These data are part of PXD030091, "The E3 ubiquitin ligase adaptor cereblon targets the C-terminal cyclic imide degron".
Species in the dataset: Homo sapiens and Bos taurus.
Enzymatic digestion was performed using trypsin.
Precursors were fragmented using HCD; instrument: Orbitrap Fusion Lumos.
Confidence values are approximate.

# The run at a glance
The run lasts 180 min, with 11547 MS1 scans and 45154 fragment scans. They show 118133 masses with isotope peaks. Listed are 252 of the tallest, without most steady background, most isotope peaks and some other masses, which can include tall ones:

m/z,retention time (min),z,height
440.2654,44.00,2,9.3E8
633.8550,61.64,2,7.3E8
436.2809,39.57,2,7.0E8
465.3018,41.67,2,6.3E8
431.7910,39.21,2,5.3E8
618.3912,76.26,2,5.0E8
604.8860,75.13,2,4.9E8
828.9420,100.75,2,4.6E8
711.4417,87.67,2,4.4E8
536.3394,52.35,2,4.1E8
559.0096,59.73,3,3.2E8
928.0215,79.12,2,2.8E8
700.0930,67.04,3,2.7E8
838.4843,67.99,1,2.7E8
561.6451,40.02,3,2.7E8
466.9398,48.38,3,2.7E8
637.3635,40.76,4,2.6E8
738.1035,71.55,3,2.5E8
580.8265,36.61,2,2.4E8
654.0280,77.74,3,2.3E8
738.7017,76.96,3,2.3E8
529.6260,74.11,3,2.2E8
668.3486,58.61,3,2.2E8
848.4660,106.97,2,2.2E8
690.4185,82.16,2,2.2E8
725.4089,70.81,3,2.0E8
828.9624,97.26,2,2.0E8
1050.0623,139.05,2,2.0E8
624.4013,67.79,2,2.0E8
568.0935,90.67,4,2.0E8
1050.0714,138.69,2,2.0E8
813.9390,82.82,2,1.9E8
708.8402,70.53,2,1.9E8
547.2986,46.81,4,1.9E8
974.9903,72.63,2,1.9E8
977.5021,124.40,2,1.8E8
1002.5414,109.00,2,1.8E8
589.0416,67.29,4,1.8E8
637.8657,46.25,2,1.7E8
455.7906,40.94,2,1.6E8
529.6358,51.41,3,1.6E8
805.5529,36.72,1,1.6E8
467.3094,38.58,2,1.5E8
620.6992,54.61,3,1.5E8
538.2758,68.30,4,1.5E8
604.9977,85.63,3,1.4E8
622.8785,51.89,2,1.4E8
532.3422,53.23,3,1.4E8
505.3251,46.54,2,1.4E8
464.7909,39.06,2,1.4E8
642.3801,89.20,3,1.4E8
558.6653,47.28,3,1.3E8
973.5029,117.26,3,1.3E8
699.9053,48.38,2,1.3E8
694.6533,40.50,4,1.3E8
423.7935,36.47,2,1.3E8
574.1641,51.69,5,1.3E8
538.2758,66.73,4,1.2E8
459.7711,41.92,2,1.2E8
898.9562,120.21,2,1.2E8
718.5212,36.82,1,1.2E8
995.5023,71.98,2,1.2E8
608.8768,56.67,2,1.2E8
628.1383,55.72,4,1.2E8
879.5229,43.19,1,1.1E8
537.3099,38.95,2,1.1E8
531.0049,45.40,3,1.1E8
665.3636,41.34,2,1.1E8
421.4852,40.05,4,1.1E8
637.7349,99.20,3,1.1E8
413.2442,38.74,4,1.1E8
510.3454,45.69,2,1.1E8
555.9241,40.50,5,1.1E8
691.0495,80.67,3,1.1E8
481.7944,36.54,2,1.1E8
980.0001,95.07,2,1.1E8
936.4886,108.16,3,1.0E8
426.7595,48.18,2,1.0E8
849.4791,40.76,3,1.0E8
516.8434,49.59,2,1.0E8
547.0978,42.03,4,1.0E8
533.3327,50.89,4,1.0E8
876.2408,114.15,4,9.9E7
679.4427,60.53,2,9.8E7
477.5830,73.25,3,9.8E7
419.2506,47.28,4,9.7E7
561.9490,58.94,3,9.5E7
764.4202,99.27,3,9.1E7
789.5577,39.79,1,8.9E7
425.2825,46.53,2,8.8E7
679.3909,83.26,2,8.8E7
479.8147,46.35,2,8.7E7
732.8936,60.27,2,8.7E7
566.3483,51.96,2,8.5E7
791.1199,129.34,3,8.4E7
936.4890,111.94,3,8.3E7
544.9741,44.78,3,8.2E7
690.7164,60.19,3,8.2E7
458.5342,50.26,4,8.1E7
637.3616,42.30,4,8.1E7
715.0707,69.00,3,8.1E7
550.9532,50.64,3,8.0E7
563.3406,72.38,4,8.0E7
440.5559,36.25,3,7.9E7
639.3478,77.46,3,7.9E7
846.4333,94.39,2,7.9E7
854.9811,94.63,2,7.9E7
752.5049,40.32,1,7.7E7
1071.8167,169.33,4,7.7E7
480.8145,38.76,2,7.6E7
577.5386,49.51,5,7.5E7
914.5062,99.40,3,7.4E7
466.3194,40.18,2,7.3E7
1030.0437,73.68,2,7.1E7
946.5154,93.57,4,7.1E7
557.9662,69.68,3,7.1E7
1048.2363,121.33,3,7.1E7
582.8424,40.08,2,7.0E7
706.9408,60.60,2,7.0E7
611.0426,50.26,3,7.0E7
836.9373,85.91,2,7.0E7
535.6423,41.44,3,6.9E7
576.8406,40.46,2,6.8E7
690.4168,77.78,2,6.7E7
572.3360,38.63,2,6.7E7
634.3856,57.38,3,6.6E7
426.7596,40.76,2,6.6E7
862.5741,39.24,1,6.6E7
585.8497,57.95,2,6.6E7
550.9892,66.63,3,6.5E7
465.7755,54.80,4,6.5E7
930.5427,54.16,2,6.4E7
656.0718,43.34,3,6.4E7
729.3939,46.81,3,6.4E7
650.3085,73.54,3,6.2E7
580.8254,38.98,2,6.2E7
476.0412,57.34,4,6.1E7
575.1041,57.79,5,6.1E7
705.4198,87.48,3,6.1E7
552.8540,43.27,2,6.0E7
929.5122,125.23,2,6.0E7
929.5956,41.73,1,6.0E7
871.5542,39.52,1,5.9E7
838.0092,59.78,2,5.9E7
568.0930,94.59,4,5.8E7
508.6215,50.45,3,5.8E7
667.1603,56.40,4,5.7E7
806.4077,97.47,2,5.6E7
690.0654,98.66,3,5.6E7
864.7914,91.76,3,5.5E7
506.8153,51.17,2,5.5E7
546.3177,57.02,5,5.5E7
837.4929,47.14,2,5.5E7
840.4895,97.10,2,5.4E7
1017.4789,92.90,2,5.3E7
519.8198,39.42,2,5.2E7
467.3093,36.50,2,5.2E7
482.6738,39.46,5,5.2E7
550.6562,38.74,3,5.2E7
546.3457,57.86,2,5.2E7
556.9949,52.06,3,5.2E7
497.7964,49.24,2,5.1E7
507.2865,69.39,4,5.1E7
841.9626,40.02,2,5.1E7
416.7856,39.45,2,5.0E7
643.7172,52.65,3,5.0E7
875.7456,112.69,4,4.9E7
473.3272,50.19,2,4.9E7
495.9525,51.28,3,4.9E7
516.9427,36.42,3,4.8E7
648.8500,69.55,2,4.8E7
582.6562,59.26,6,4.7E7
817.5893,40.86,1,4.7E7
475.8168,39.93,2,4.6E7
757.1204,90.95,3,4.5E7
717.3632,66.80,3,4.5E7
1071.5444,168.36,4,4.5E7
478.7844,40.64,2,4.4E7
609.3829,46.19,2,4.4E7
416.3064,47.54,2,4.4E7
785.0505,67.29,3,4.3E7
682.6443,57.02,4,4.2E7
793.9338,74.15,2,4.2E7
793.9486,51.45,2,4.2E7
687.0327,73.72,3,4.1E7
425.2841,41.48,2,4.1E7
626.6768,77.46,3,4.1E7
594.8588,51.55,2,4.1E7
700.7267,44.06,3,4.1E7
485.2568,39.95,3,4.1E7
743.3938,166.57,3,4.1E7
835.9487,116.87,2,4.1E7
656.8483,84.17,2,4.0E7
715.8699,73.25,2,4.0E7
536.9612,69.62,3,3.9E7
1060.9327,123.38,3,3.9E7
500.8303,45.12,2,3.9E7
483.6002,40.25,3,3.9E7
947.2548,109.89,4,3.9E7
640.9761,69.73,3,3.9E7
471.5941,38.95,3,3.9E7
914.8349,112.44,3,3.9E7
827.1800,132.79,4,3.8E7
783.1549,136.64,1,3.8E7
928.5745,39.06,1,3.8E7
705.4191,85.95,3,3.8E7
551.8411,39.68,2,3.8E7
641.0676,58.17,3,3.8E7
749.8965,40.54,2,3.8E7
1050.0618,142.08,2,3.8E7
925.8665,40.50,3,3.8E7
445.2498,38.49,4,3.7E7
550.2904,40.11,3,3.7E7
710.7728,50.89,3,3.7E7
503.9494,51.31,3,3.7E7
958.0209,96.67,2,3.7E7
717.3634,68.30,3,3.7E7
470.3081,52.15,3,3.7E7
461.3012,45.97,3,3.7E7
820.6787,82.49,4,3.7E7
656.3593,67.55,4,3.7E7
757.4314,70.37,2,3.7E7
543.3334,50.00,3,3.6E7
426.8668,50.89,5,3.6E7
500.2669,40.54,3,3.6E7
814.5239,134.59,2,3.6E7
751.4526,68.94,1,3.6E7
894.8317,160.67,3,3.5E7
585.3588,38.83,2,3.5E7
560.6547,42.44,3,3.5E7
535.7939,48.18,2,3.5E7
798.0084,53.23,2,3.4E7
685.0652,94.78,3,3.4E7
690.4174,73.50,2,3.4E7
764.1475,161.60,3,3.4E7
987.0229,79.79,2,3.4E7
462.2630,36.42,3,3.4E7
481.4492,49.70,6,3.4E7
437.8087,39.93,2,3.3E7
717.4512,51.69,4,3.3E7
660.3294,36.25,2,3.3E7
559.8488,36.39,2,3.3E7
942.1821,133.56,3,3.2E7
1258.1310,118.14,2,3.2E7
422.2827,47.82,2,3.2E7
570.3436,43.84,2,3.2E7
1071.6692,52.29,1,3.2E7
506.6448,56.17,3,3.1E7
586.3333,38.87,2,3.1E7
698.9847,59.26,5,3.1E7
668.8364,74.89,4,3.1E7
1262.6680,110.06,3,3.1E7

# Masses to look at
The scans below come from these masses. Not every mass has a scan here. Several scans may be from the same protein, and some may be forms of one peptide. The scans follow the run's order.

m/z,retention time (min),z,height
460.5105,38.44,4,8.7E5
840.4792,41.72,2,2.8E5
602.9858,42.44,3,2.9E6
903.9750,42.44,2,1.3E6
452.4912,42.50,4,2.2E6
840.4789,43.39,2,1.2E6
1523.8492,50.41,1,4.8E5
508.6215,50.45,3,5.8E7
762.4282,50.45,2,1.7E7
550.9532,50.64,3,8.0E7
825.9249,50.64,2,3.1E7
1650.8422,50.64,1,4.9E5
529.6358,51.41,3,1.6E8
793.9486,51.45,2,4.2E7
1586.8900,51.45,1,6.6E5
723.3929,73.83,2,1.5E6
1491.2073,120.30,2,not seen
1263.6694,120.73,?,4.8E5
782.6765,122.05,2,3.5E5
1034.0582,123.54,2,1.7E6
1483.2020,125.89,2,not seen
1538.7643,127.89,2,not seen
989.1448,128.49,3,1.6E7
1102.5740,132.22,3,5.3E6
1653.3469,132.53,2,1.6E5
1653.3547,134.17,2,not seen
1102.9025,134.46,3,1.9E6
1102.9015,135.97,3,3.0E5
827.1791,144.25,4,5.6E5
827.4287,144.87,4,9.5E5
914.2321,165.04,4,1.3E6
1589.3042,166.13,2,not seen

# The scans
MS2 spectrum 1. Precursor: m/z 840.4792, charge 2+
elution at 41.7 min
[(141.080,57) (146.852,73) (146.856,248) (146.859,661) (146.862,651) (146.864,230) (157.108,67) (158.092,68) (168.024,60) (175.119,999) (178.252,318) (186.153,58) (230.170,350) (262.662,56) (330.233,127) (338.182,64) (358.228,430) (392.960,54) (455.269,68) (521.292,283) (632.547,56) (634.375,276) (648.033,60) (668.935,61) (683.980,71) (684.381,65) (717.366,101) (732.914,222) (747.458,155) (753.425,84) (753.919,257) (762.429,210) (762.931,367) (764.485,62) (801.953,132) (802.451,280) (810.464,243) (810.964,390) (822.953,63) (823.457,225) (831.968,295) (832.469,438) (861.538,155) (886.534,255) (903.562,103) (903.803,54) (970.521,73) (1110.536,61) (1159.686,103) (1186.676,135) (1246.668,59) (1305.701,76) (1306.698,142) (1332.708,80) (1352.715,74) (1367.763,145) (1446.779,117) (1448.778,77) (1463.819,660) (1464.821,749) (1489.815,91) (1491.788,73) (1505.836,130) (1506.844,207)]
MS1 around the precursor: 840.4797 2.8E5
Suggested sequence: (tmt)-QYLLRPGEYRR (high, 99%)
Protein: Gamma-crystallin D (CRYGD, P08209) (or a close relative)
Peak annotations:
157.108 y1-H2O
158.092 y1-NH3
175.119 y1
230.170 intact tag
330.233 a1
358.228 b1
521.292 b2
634.375 b3
747.458 b4
753.425 b10 2+
831.968 prec-NH3 2+
832.469 prec-NH3 2+ M+1
886.534 b5-NH3
903.562 b5
1186.676 b8
1305.701 y10-NH3
1332.708 b9-NH3
1505.836 b10
1506.844 b10 M+1

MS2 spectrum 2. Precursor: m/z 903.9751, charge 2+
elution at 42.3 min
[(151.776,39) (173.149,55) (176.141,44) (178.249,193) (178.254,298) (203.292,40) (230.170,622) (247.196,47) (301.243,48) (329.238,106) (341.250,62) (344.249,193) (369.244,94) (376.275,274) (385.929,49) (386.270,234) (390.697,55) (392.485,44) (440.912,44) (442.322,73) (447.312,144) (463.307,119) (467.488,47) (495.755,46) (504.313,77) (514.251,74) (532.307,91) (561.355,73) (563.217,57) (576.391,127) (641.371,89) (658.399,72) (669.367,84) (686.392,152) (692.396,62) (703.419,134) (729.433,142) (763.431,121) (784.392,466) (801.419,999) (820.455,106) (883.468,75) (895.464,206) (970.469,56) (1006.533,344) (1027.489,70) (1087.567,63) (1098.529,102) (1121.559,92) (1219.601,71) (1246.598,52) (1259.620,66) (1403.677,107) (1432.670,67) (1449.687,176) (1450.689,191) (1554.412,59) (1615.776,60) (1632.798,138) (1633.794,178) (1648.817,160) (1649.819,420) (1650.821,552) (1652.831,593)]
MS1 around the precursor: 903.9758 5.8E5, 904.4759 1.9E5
Suggested sequence: (tmt)-RYHDWGAMNAK(tmt) (high, 99%)
Protein: Gamma-crystallin D (CRYGD, P08209)
Peak annotations:
230.170 intact tag
376.275 y1
386.270 b1
447.312 y2
514.251 b6-NH3 2+
532.307 b2-NH3
561.355 y3
658.399 a3
669.367 b3-NH3
686.392 b3
692.396 y4
763.431 y5
784.392 b4-NH3
801.419 b4
820.455 y6
895.464 prec-NH3 2+
970.469 b5-NH3
1006.533 y7
1027.489 b6-NH3
1098.529 b7-NH3
1121.559 y8
1246.598 b8
1403.677 y10-H2O

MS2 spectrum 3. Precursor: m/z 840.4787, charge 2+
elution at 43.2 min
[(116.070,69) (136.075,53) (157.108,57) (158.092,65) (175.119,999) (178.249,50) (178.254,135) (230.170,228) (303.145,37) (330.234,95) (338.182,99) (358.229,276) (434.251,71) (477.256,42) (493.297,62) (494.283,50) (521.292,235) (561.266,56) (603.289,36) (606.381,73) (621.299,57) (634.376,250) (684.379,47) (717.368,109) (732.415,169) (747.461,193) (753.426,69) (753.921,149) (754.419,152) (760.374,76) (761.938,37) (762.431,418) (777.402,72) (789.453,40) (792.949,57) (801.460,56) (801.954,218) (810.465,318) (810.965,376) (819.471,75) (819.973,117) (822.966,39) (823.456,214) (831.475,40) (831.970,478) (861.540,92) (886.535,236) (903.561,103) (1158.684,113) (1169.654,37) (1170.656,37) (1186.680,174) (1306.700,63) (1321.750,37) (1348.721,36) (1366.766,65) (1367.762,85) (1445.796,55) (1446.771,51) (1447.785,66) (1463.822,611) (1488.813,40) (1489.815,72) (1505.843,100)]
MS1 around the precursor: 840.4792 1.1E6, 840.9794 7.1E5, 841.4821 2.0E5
Same precursor as scan 1, but 2 min later. The peaks in common include scan 1's b2, b3, b4, b5, b8, b10, b10 2+ and y1.
Suggested sequence: (tmt)-QYLLRPGEYRR (high, 99%)
Protein: Gamma-crystallin D (CRYGD, P08209) (or a close relative)
Peak annotations:
136.075 Imm-Y
157.108 y1-H2O
158.092 y1-NH3
175.119 y1
230.170 intact tag
330.234 a1
358.229 b1
477.256 y3-NH3
493.297 a2
494.283 y3
521.292 b2
603.289 int. PGEYR
606.381 a3
634.376 b3
747.461 b4
753.426 b10 2+
760.374 y6-NH3
777.402 y6
831.475 prec-H2O 2+
831.970 prec-NH3 2+
886.535 b5-NH3
903.561 b5
1158.684 a8
1169.654 b8-NH3
1170.656 b8-NH3 M+1
1186.680 b8
1488.813 b10-NH3
1505.843 b10

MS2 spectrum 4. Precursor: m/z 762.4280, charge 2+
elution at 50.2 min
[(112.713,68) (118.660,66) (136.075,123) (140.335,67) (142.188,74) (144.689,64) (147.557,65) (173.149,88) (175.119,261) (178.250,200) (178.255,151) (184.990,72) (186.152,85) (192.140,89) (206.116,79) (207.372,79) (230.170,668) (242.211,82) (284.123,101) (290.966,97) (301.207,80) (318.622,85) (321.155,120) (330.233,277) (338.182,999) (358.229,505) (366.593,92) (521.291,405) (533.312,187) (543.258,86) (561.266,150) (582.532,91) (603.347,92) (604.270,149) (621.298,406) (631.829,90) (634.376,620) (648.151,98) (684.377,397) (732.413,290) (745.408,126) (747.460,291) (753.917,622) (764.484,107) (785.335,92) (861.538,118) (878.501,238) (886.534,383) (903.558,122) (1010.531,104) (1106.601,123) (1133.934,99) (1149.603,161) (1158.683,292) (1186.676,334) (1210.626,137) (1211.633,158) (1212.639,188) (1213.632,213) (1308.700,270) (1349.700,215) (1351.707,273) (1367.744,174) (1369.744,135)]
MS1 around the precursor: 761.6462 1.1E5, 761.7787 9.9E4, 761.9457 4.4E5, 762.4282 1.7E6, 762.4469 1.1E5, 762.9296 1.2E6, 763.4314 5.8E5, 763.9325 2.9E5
Relative to scan 3, this peptide measures about 156.10 Da lighter. Recurring here: that scan's b1, b2, b3, b4, b5, b8 and y1. Moved by the same mass: scan 3's y3 to 338.182 (y2 here), y6 to 621.298 (y5 here).
Suggested sequence: (tmt)-QYLLRPGEYR (high, 99%)
Protein: Gamma-crystallin D (CRYGD, P08209) (or a close relative)
Peak annotations:
136.075 Imm-Y
175.119 y1
230.170 intact tag
284.123 int. PGE
321.155 y2-NH3
330.233 a1
338.182 y2
358.229 b1
521.291 b2
604.270 y5-NH3
621.298 y5
634.376 b3
747.460 b4
753.917 prec-NH3 2+
886.534 b5-NH3
903.558 b5
1149.603 y9-NH3
1158.683 a8
1186.676 b8

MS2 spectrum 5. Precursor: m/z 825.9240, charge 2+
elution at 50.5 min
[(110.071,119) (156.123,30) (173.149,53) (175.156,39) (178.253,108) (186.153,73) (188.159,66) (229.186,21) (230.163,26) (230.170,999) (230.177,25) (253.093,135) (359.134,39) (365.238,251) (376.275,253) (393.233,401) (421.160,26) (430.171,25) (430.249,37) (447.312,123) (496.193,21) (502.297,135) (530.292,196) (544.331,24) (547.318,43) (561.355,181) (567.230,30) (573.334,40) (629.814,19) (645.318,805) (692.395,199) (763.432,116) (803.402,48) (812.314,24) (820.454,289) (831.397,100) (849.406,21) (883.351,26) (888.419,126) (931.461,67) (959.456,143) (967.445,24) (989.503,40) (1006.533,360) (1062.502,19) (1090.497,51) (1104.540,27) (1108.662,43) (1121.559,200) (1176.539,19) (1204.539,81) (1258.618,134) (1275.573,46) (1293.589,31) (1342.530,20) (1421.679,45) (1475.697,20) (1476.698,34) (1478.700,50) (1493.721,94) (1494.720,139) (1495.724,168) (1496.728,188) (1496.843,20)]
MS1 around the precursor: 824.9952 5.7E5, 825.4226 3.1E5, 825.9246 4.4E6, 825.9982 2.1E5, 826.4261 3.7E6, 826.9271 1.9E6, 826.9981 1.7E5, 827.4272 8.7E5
Compared with scan 2, the neutral mass is about 156.10 Da lighter. Shared peaks include scan 2's y1, y2, y3, y4, y5, y6, y7 and y8. Moved by the same mass: that scan's b3 to 530.292 (b2 here), b4 to 645.318 (b3 here), b8 to 1090.497 (b7 here).
Suggested sequence: (tmt)-YHDWGAMNAK(tmt) (high, 99%)
Protein: Gamma-crystallin D (CRYGD, P08209)
Peak annotations:
110.071 Imm-H
230.170 intact tag
253.093 int. HD
359.134 int. DWG
365.238 a1
376.275 y1
393.233 b1
430.171 int. DWGA
447.312 y2
496.193 int. HDWG
502.297 a2
530.292 b2
544.331 y3-NH3
561.355 y3
629.814 y9 2+
645.318 b3
692.395 y4
763.432 y5
803.402 a4
820.454 y6
831.397 b4
888.419 b5
931.461 a6
959.456 b6
989.503 y7-NH3
1006.533 y7
1062.502 a7
1090.497 b7
1104.540 y8-NH3
1121.559 y8
1176.539 a8
1204.539 b8
1258.618 y9
1275.573 b9

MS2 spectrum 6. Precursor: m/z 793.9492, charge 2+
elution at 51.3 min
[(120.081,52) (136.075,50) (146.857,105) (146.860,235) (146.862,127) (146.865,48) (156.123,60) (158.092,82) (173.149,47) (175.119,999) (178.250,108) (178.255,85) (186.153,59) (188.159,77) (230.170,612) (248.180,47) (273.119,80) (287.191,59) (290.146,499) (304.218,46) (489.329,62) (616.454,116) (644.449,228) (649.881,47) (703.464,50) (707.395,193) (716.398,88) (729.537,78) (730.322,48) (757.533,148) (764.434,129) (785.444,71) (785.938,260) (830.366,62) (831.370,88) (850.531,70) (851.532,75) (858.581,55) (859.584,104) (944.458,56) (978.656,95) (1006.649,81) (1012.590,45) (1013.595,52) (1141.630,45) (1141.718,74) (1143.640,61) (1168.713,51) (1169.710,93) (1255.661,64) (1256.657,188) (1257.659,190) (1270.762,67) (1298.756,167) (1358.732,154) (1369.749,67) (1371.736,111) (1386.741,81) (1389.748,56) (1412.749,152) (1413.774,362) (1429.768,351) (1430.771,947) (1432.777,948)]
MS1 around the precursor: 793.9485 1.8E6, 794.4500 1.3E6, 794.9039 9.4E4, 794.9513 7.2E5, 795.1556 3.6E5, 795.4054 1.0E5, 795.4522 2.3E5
Suggested sequence: (tmt)-GK(tmt)ITFYEDR (high, 99%)
Protein: Gamma-crystallin D (CRYGD, P08209) (or a close relative)
Peak annotations:
120.081 Imm-F
136.075 Imm-Y
158.092 y1-NH3
175.119 y1
230.170 intact tag
273.119 y2-NH3
287.191 b1
290.146 y2
616.454 a2
644.449 b2
729.537 a3
757.533 b3
785.444 prec-NH3 2+
830.366 y6
858.581 b4
1168.713 b6

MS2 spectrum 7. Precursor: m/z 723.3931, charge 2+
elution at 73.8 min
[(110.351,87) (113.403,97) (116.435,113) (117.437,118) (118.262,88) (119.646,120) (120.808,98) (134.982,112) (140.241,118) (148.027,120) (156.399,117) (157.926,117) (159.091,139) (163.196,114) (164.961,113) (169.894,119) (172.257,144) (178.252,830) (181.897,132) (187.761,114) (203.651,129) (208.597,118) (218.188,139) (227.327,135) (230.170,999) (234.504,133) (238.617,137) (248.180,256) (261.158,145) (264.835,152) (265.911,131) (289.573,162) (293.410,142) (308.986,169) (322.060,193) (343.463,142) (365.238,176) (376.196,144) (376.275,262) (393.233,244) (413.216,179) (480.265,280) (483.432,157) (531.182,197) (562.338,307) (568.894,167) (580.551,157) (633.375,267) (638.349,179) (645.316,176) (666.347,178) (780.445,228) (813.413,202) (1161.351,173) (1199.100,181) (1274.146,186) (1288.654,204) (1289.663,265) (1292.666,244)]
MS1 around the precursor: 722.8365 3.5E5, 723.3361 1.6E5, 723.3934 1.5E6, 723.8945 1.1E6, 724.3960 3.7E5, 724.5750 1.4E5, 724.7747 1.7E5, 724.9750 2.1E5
Suggested sequence: (tmt)-YSWFAGEK(tmt) (high, 99%)
Protein: Glutathione S-transferase (GSTM3, Q2KIV8)
Peak annotations:
159.091 Imm-W
230.170 intact tag
365.238 a1
376.275 y1
393.233 b1
480.265 b2
562.338 y3
633.375 y4
638.349 a3
666.347 b3
780.445 y5
813.413 b4

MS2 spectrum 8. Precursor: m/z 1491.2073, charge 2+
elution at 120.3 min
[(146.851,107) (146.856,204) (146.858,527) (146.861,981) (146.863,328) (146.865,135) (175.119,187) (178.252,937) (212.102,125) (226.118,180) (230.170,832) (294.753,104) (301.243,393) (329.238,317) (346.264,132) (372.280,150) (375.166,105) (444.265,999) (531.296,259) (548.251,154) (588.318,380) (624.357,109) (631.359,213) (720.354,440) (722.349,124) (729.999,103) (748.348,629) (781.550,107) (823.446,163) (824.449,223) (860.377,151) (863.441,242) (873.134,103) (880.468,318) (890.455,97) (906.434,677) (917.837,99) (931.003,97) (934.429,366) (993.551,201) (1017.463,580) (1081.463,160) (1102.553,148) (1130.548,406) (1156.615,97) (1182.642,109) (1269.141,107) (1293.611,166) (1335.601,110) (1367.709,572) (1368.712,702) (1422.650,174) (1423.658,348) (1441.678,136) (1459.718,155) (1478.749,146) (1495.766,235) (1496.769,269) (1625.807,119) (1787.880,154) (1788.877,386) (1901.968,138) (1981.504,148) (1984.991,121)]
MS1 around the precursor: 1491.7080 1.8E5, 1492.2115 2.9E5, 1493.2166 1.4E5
Suggested sequence: (tmt)-VDSGC(cam)WM(ox)IYEQPNYLGPQYFLR (high, 99%)
Protein: Gamma-crystallin D (CRYGD, P08209)
Peak annotations:
175.119 y1
230.170 intact tag
301.243 a1
329.238 b1
375.166 int. PNY
444.265 b2
531.296 b3
588.318 b4
720.354 a5
748.348 b5
823.446 y6
863.441 y7-NH3
880.468 y7
906.434 a6
934.429 b6
993.551 y8
1017.463 b7-CH4SO
1081.463 b7
1130.548 b8-CH4SO
1156.615 y9
1293.611 b9-CH4SO
1367.709 y11
1368.712 y11 M+1
1422.650 b10-CH4SO
1478.749 y12-NH3
1495.766 y12
1496.769 y12 M+1
1787.880 y14

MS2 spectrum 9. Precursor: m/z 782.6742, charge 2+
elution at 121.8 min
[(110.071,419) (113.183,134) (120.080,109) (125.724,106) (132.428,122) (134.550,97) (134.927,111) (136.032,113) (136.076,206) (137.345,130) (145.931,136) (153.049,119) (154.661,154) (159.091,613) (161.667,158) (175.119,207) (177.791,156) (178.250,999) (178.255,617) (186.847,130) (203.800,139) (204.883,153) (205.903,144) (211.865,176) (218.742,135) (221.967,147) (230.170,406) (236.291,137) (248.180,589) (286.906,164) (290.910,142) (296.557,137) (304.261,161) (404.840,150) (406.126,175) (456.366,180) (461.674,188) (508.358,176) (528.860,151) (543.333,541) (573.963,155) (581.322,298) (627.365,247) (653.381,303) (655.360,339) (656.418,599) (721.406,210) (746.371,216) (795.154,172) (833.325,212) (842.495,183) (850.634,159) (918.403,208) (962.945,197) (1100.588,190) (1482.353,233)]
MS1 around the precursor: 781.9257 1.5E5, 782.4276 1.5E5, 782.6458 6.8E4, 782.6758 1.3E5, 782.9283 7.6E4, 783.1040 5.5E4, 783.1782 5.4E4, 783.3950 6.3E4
Suggested sequence: unassigned

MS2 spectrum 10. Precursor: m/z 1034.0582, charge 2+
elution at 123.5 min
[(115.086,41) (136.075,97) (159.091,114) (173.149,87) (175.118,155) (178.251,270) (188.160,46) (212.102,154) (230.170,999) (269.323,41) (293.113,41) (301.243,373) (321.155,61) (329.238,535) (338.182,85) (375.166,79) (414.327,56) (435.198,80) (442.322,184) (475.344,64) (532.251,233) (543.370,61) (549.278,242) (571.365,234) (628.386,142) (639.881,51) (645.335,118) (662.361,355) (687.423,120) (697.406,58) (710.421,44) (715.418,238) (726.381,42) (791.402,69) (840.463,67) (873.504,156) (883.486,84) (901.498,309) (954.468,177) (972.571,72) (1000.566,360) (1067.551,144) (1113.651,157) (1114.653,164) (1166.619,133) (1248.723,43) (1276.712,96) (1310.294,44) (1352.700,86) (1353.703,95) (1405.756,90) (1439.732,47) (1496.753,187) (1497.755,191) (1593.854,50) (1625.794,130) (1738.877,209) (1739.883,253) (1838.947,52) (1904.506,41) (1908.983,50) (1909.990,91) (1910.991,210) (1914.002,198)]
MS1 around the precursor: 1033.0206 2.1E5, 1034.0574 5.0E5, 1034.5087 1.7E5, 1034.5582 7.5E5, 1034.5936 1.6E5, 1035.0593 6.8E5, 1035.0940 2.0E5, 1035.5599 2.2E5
Suggested sequence: (tmt)-VLEGSWVLYELPNYR (high, 99%)
Protein: Gamma-crystallin D (CRYGD, P08209)
Peak annotations:
136.075 Imm-Y
159.091 Imm-W
175.118 y1
212.102 int. PN
230.170 intact tag
293.113 int. YE
301.243 a1
321.155 y2-NH3
329.238 b1
338.182 y2
375.166 int. PNY
414.327 a2
435.198 y3-NH3
442.322 b2
532.251 y4-NH3
543.370 a3
549.278 y4
571.365 b3
628.386 b4
645.335 y5-NH3
662.361 y5
687.423 a5
697.406 b5-H2O
715.418 b5
791.402 y6
873.504 a6
883.486 b6-H2O
901.498 b6
954.468 y7
972.571 a7
1000.566 b7
1067.551 y8
1113.651 b8
1114.653 b8 M+1
1166.619 y9
1248.723 a9
1276.712 b9
1352.700 y10
1353.703 y10 M+1
1405.756 b10
1439.732 y11
1496.753 y12
1497.755 y12 M+1
1625.794 y13
1738.877 y14
1739.883 y14 M+1

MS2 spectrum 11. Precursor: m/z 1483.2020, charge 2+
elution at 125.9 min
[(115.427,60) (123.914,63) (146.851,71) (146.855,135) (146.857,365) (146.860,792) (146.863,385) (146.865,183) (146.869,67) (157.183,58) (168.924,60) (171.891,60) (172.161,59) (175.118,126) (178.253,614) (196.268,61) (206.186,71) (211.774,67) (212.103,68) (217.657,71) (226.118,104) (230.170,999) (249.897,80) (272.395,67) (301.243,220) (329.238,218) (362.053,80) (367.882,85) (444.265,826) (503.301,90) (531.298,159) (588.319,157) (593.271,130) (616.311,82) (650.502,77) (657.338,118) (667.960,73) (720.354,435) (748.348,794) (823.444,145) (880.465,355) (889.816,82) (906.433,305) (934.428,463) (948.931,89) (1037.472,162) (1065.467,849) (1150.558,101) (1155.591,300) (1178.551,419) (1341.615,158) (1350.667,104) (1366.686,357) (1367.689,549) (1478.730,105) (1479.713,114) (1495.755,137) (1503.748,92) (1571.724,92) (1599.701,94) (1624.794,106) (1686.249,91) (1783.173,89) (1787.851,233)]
Against scan 8, this peptide measures about 16.01 Da lighter. Shared peaks include scan 8's b3, b4, b5, b6, y1, y6, y7 and y12. Moved by the same mass: that scan's b7 to 1065.467.
Suggested sequence: (tmt)-VDSGC(cam)WMIYEQPNYLGPQYFLR (fairly high, 90%)
Protein: Gamma-crystallin D (CRYGD, P08209)
Peak annotations:
175.118 y1
212.103 int. PN
226.118 int. QP
230.170 intact tag
301.243 a1
329.238 b1
444.265 b2
503.301 a3
531.298 b3
588.319 b4
720.354 a5
748.348 b5
823.444 y6
880.465 y7
906.433 a6
934.428 b6
1037.472 a7
1065.467 b7
1150.558 a8
1178.551 b8
1341.615 b9
1478.730 y12-NH3
1479.713 y12-NH3 M+1
1495.755 y12
1624.794 y13

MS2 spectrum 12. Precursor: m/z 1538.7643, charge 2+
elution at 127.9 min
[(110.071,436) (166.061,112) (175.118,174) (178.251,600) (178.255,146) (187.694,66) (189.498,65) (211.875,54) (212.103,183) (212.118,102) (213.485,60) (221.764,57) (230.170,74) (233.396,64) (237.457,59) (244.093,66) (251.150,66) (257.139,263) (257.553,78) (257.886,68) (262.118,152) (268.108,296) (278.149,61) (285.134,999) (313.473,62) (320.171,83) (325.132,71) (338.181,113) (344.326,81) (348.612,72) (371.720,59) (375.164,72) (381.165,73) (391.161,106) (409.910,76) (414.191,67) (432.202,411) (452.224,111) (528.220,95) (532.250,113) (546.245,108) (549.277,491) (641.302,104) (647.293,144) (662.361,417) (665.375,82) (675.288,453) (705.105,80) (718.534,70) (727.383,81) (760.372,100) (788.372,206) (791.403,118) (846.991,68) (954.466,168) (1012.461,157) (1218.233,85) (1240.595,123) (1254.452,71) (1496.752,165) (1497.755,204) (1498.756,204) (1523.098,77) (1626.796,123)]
Relative to scan 10, this peptide measures about 1009.41 Da heavier. Shared peaks include that scan's y1, y2, y4, y5, y6, y7 and y12.
Suggested sequence: FHFNEIHSLNVLEGSWVLYELPNYR (high, 99%)
Protein: Gamma-crystallin D (CRYGD, P08209)
Peak annotations:
110.071 Imm-H
175.118 y1
212.103 int. PN
244.093 int. NE
251.150 int. IH
257.139 a2
262.118 int. FN
285.134 b2
320.171 y2-H2O
338.181 y2
375.164 int. PNY
391.161 int. FNE
414.191 b3-H2O
432.202 b3
452.224 y3
528.220 int. HFNE
532.250 y4-NH3
546.245 b4
549.277 y4
647.293 a5
662.361 y5
675.288 b5
760.372 a6
788.372 b6
791.403 y6
954.466 y7
1012.461 b8
1496.752 y12
1497.755 y12 M+1
1498.756 y12 M+2

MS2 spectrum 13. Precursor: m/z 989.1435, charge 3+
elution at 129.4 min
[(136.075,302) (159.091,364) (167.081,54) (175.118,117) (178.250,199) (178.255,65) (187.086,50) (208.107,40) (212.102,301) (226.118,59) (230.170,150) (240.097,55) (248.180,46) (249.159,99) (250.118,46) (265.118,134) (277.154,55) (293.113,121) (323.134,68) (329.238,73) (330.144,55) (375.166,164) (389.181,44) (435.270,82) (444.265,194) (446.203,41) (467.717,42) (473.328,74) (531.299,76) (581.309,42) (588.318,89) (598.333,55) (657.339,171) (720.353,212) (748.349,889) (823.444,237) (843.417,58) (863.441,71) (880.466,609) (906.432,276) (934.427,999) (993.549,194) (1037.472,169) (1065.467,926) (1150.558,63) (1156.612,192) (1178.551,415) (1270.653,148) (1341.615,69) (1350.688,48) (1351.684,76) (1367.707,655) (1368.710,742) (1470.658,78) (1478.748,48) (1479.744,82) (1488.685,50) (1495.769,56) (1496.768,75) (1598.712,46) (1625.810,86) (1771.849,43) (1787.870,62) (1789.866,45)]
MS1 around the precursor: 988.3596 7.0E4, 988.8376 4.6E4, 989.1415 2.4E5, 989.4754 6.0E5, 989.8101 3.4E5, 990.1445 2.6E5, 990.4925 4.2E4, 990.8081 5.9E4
The same neutral mass as scan 11, in a different charge state, but 4 min later. The peaks in common include scan 11's b6, b7, b8, b9, y1, y6, y7 and y12.
Suggested sequence: (tmt)-VDSGC(cam)WMIYEQPNYLGPQYFLR (high, 99%)
Protein: Gamma-crystallin D (CRYGD, P08209)
Peak annotations:
136.075 Imm-Y
159.091 Imm-W
175.118 y1
212.102 int. PN
226.118 int. QP
230.170 intact tag
249.159 int. IY-CO
265.118 int. YE-CO
277.154 int. IY
293.113 int. YE
329.238 b1
375.166 int. PNY
389.181 int. PQY
435.270 y3
444.265 b2
446.203 int. GPQY
531.299 b3
581.309 y4-NH3
588.318 b4
598.333 y4
720.353 a5
748.349 b5
823.444 y6
863.441 y7-NH3
880.466 y7
906.432 a6
934.427 b6
993.549 y8
1037.472 a7
1065.467 b7
1150.558 a8
1156.612 y9
1178.551 b8
1270.653 y10
1341.615 b9
1350.688 y11-NH3
1351.684 y11-NH3 M+1
1367.707 y11
1368.710 y11 M+1
1470.658 b10
1478.748 y12-NH3
1479.744 y12-NH3 M+1
1495.769 y12
1496.768 y12 M+1
1598.712 b11
1787.870 y14

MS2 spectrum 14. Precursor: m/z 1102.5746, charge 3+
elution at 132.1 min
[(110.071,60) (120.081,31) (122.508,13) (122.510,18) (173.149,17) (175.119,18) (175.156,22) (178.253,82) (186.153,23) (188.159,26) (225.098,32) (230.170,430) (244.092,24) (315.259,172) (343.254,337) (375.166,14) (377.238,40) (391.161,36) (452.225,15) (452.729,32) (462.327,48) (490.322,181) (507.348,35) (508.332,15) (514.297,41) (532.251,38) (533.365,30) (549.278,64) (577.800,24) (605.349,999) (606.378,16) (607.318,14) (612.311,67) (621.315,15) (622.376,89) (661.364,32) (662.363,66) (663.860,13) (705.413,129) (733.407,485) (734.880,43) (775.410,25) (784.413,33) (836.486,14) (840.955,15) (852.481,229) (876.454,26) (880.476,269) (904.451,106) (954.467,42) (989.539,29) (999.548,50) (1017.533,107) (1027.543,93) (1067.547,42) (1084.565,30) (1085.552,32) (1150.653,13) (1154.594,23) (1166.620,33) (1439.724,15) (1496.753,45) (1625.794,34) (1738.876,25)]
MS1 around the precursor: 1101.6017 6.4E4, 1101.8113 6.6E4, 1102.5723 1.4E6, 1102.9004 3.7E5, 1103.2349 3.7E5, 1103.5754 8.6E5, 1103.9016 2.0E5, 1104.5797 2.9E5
Relative to scan 12, this peptide measures about 229.19 Da heavier. Recurring here: scan 12's y1, y3, y4, y5, y7 and y12.
Suggested sequence: (tmt)-FHFNEIHSLNVLEGSWVLYELPNYR (fairly high, 90%)
Protein: Gamma-crystallin D (CRYGD, P08209)
Peak annotations:
110.071 Imm-H
120.081 Imm-F
175.119 y1
230.170 intact tag
375.166 int. PNY
377.238 b1
391.161 int. FNE
452.225 y3
452.729 b5 2+
514.297 b2
532.251 y4-NH3
549.278 y4
577.800 b7 2+
612.311 b8-H2O 2+
621.315 b8 2+
661.364 b3
662.363 y5
734.880 b10 2+
775.410 b4
784.413 b11 2+
840.955 b12 2+
876.454 a5
904.451 b5
954.467 y7
989.539 a6
1017.533 b6
1067.547 y8
1154.594 b7
1166.620 y9
1439.724 y11
1496.753 y12
1625.794 y13
1738.876 y14

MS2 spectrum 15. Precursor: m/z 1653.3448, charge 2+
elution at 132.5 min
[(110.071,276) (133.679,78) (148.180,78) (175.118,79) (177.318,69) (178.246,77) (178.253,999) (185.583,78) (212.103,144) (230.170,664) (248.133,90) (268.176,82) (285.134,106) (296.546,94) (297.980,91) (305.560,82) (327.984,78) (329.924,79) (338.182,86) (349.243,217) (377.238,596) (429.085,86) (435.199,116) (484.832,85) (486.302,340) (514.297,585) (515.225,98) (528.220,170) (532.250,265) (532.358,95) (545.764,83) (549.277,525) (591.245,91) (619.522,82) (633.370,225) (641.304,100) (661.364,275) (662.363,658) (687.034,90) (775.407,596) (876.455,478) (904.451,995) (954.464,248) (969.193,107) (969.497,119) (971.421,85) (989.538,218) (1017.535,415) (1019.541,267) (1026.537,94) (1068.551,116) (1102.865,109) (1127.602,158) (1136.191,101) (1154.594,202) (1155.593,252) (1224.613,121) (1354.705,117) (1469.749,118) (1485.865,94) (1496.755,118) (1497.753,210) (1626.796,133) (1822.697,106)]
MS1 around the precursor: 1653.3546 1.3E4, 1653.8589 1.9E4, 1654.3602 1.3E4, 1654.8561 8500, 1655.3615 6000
The same neutral mass as scan 14, at another charge and at about the same time. Shared peaks include scan 14's b5, b6, b7, y1, y4, y5, y7 and y12.
Suggested sequence: (tmt)-FHFNEIHSLNVLEGSWVLYELPNYR (high, 99%)
Protein: Gamma-crystallin D (CRYGD, P08209)
Peak annotations:
110.071 Imm-H
175.118 y1
212.103 int. PN
230.170 intact tag
285.134 int. HF
338.182 y2
349.243 a1
377.238 b1
435.199 y3-NH3
486.302 a2
514.297 b2
528.220 int. HFNE
532.250 y4-NH3
549.277 y4
633.370 a3
661.364 b3
662.363 y5
775.407 b4
876.455 a5
904.451 b5
954.464 y7
989.538 a6
1017.535 b6
1154.594 b7
1155.593 b7 M+1
1354.705 b9
1496.755 y12
1497.753 y12 M+1

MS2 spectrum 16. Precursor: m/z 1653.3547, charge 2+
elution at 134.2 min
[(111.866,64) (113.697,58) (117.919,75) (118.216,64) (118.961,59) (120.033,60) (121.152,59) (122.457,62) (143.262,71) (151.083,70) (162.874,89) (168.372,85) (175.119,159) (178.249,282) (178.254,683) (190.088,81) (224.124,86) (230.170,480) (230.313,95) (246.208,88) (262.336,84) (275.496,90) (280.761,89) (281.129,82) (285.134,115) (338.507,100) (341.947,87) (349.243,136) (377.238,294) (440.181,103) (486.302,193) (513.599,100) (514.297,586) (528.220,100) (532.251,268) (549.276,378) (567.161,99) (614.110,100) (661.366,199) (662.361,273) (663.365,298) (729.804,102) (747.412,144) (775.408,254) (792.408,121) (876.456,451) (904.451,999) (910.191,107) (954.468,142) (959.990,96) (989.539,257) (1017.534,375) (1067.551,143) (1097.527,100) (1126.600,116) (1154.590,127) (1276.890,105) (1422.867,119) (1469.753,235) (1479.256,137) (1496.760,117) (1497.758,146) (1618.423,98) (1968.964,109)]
The same neutral mass as scan 14, at another charge, but 2 min later. Recurring here: that scan's b6, b7, y1, y4, y5, y7, y8 and y12.
Suggested sequence: (tmt)-FHFNEIHSLNVLEGSWVLYELPNYR (high, 99%)
Protein: Gamma-crystallin D (CRYGD, P08209)
Peak annotations:
175.119 y1
230.170 intact tag
285.134 int. HF
349.243 a1
377.238 b1
486.302 a2
514.297 b2
528.220 int. HFNE
532.251 y4-NH3
549.276 y4
661.366 b3
662.361 y5
747.412 a4
775.408 b4
876.456 a5
904.451 b5
954.468 y7
989.539 a6
1017.534 b6
1067.551 y8
1126.600 a7
1154.590 b7
1496.760 y12
1497.758 y12 M+1

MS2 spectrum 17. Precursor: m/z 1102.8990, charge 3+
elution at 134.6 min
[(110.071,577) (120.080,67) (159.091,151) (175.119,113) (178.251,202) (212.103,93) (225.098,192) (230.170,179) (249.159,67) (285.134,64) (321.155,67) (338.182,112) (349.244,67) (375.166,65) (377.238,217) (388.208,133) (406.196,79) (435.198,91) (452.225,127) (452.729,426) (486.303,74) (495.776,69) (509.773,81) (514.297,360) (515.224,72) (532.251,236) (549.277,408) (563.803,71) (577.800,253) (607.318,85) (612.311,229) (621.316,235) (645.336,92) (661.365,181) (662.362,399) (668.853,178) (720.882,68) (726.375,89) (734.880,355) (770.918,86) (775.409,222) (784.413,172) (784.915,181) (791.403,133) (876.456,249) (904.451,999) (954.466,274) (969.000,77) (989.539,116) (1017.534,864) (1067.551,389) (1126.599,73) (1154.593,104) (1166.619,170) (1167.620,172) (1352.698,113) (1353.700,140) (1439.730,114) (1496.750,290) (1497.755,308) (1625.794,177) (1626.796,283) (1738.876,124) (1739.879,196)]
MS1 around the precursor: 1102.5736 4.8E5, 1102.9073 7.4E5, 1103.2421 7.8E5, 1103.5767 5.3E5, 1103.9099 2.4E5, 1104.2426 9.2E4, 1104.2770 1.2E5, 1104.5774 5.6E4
Suggested sequence: (tmt)-FHFNEIHSLNVLEGSWVLYELPNYR picked at isotope +1 (fairly high, 90%)
Protein: Gamma-crystallin D (CRYGD, P08209)
Peak annotations:
110.071 Imm-H
120.080 Imm-F
159.091 Imm-W
175.119 y1
212.103 int. PN
225.098 int. HS
230.170 intact tag
285.134 int. HF
321.155 y2-NH3
338.182 y2
349.244 a1
375.166 int. PNY
377.238 b1
388.208 b4 2+
406.196 int. LYE
435.198 y3-NH3
452.225 y3
452.729 b5 2+
486.303 a2
514.297 b2
532.251 y4-NH3
549.277 y4
577.800 b7 2+
612.311 b8-H2O 2+
621.316 b8 2+
645.336 y5-NH3
661.365 b3
662.362 y5
668.853 b9-H2O 2+
734.880 b10 2+
775.409 b4
784.413 b11 2+
784.915 b11 2+ M+1
791.403 y6
876.456 a5
904.451 b5
954.466 y7
989.539 a6
1017.534 b6
1067.551 y8
1126.599 a7
1154.593 b7
1166.619 y9
1167.620 b18-H2O 2+
1352.698 y10
1353.700 y10 M+1
1439.730 y11
1496.750 y12
1497.755 y12 M+1
1625.794 y13
1626.796 y13 M+1
1738.876 y14
1739.879 y14 M+1

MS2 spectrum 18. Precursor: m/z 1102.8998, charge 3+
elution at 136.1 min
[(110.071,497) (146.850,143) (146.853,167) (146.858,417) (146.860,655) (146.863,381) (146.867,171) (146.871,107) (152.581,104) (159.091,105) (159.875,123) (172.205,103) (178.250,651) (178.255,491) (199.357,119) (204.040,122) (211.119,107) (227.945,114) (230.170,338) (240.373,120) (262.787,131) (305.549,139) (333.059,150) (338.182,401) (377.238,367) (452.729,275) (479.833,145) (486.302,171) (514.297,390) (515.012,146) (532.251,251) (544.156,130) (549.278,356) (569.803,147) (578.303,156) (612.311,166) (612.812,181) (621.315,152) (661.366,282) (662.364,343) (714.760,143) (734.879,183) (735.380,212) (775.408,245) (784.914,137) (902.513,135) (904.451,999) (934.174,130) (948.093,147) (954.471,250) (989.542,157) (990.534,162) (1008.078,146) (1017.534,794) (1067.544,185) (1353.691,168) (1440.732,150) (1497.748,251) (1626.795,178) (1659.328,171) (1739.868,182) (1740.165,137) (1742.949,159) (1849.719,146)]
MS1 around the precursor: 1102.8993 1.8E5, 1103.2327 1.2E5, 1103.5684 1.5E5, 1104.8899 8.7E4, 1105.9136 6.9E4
Suggested sequence: not identified

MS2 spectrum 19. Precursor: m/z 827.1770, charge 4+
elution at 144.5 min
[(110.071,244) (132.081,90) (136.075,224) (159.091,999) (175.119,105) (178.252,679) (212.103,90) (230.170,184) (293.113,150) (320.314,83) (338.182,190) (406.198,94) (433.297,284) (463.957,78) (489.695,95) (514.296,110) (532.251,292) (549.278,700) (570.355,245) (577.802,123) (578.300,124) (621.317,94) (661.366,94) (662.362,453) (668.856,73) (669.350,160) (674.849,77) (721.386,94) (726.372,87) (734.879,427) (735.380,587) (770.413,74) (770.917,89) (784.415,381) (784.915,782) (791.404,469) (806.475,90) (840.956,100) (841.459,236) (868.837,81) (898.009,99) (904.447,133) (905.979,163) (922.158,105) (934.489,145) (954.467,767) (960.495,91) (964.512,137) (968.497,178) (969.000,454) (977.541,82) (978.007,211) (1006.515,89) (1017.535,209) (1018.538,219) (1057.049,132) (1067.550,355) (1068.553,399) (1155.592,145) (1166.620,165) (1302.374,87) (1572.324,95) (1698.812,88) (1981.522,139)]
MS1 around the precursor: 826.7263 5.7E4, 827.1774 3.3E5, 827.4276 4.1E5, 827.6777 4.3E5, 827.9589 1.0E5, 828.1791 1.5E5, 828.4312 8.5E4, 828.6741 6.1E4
The same neutral mass as scan 15, at another charge, but 12 min later. Recurring here: that scan's b3, b5, b6, y1, y2, y4, y5 and y7.
Suggested sequence: (tmt)-FHFNEIHSLNVLEGSWVLYELPNYR (high, 99%)
Protein: Gamma-crystallin D (CRYGD, P08209)
Peak annotations:
110.071 Imm-H
136.075 Imm-Y
159.091 Imm-W
175.119 y1
212.103 int. PN
230.170 intact tag
293.113 int. YE
338.182 y2
406.198 int. LYE
514.296 b2
532.251 y4-NH3
549.278 y4
577.802 b7 2+
578.300 b7 2+ M+1
621.317 b8 2+
661.366 b3
662.362 y5
668.856 b9-H2O 2+
669.350 b9-NH3 2+
726.372 b10-NH3 2+
734.879 b10 2+
735.380 b10 2+ M+1
784.415 b11 2+
791.404 y6
840.956 b12 2+
904.447 b5
954.467 y7
968.497 b15-H2O 2+
1017.535 b6
1018.538 b6 M+1
1067.550 y8
1068.553 y8 M+1
1166.620 y9

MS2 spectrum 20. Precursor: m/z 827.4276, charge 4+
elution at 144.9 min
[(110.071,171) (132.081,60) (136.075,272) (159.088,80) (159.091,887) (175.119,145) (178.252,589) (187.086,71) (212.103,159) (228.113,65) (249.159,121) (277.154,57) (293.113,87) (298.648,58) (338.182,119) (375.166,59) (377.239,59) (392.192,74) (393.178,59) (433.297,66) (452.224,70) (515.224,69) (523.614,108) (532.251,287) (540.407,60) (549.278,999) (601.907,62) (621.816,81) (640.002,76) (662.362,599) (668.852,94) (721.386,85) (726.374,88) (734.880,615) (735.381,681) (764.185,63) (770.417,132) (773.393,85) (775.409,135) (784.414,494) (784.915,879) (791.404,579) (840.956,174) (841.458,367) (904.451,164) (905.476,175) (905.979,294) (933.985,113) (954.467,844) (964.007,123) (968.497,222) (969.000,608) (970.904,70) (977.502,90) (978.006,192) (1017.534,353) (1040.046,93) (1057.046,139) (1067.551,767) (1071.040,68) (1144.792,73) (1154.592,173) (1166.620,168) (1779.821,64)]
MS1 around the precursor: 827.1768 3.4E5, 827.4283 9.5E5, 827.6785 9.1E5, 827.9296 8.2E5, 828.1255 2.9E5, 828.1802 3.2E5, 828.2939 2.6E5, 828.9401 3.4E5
Suggested sequence: (tmt)-FHFNEIHSLNVLEGSWVLYELPNYR picked at isotope +1 (fairly high, 85%)
Protein: Gamma-crystallin D (CRYGD, P08209)
Peak annotations:
110.071 Imm-H
136.075 Imm-Y
159.091 Imm-W
175.119 y1
212.103 int. PN
249.159 int. LY-CO
277.154 int. LY
293.113 int. YE
338.182 y2
375.166 int. PNY
377.239 b1
452.224 y3
532.251 y4-NH3
549.278 y4
662.362 y5
668.852 b9-H2O 2+
726.374 b10-NH3 2+
734.880 b10 2+
735.381 b10 2+ M+1
773.393 y6-H2O
775.409 b4
784.414 b11 2+
784.915 b11 2+ M+1
791.404 y6
840.956 b12 2+
841.458 b12 2+ M+1
904.451 b5
905.476 b13 2+
905.979 b13 2+ M+1
933.985 b14 2+
954.467 y7
968.497 b15-H2O 2+
969.000 b15-H2O 2+ M+1
977.502 b15 2+
978.006 b15 2+ M+1
1017.534 b6
1067.551 y8
1154.592 b7
1166.620 y9

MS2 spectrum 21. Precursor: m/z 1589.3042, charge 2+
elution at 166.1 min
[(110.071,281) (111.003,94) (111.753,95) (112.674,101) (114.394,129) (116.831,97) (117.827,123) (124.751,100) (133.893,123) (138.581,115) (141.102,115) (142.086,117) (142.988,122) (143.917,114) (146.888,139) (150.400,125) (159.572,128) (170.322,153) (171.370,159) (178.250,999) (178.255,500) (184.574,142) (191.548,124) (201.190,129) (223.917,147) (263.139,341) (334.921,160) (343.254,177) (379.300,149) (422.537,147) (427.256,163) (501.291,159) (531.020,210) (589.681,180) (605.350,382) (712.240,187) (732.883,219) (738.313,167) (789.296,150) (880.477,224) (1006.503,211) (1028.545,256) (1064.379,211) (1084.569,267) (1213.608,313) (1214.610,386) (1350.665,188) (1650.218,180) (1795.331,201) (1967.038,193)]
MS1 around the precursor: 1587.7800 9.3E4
Suggested sequence: unidentified

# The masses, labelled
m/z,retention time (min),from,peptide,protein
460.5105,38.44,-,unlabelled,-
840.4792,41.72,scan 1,(tmt)-QYLLRPGEYRR,CRYGD (or a close relative)
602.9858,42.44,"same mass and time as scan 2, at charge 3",(tmt)-RYHDWGAMNAK(tmt),CRYGD
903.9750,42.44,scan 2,(tmt)-RYHDWGAMNAK(tmt),CRYGD
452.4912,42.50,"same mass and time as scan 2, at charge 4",(tmt)-RYHDWGAMNAK(tmt),CRYGD
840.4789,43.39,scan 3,(tmt)-QYLLRPGEYRR,CRYGD (or a close relative)
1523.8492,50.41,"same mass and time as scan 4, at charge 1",(tmt)-QYLLRPGEYR,CRYGD (or a close relative)
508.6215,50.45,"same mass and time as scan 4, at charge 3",(tmt)-QYLLRPGEYR,CRYGD (or a close relative)
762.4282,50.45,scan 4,(tmt)-QYLLRPGEYR,CRYGD (or a close relative)
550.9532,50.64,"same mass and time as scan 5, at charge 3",(tmt)-YHDWGAMNAK(tmt),CRYGD
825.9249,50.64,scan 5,(tmt)-YHDWGAMNAK(tmt),CRYGD
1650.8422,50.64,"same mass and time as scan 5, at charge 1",(tmt)-YHDWGAMNAK(tmt),CRYGD
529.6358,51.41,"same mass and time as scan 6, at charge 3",(tmt)-GK(tmt)ITFYEDR,CRYGD (or a close relative)
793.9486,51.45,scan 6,(tmt)-GK(tmt)ITFYEDR,CRYGD (or a close relative)
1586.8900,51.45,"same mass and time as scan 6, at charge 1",(tmt)-GK(tmt)ITFYEDR,CRYGD (or a close relative)
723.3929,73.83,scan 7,(tmt)-YSWFAGEK(tmt),GSTM3
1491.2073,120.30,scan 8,(tmt)-VDSGC(cam)WM(ox)IYEQPNYLGPQYFLR,CRYGD
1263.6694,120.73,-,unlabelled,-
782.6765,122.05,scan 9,unlabelled,-
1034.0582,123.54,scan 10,(tmt)-VLEGSWVLYELPNYR,CRYGD
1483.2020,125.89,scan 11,(tmt)-VDSGC(cam)WMIYEQPNYLGPQYFLR,CRYGD
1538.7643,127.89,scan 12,FHFNEIHSLNVLEGSWVLYELPNYR,CRYGD
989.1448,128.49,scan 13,(tmt)-VDSGC(cam)WMIYEQPNYLGPQYFLR,CRYGD
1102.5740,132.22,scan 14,(tmt)-FHFNEIHSLNVLEGSWVLYELPNYR,CRYGD
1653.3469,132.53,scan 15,(tmt)-FHFNEIHSLNVLEGSWVLYELPNYR,CRYGD
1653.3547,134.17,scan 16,(tmt)-FHFNEIHSLNVLEGSWVLYELPNYR,CRYGD
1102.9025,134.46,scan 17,(tmt)-FHFNEIHSLNVLEGSWVLYELPNYR picked at isotope +1,CRYGD
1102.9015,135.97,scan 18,unlabelled,-
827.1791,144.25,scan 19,(tmt)-FHFNEIHSLNVLEGSWVLYELPNYR,CRYGD
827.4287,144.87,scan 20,(tmt)-FHFNEIHSLNVLEGSWVLYELPNYR picked at isotope +1,CRYGD
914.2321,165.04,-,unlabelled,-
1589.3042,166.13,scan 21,unlabelled,-

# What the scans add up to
- Scans 1, 2, 3, 4, 5, 6, 8, 10, 11, 12, 13, 14, 15, 16, 17, 19 and 20: 8 peptides of Gamma-crystallin D (CRYGD, P08209). These scans cover residues 2-10, 38-59, 116-140 and 143-163 of its 174 residues. 3 of the peptides could also come from a close relative.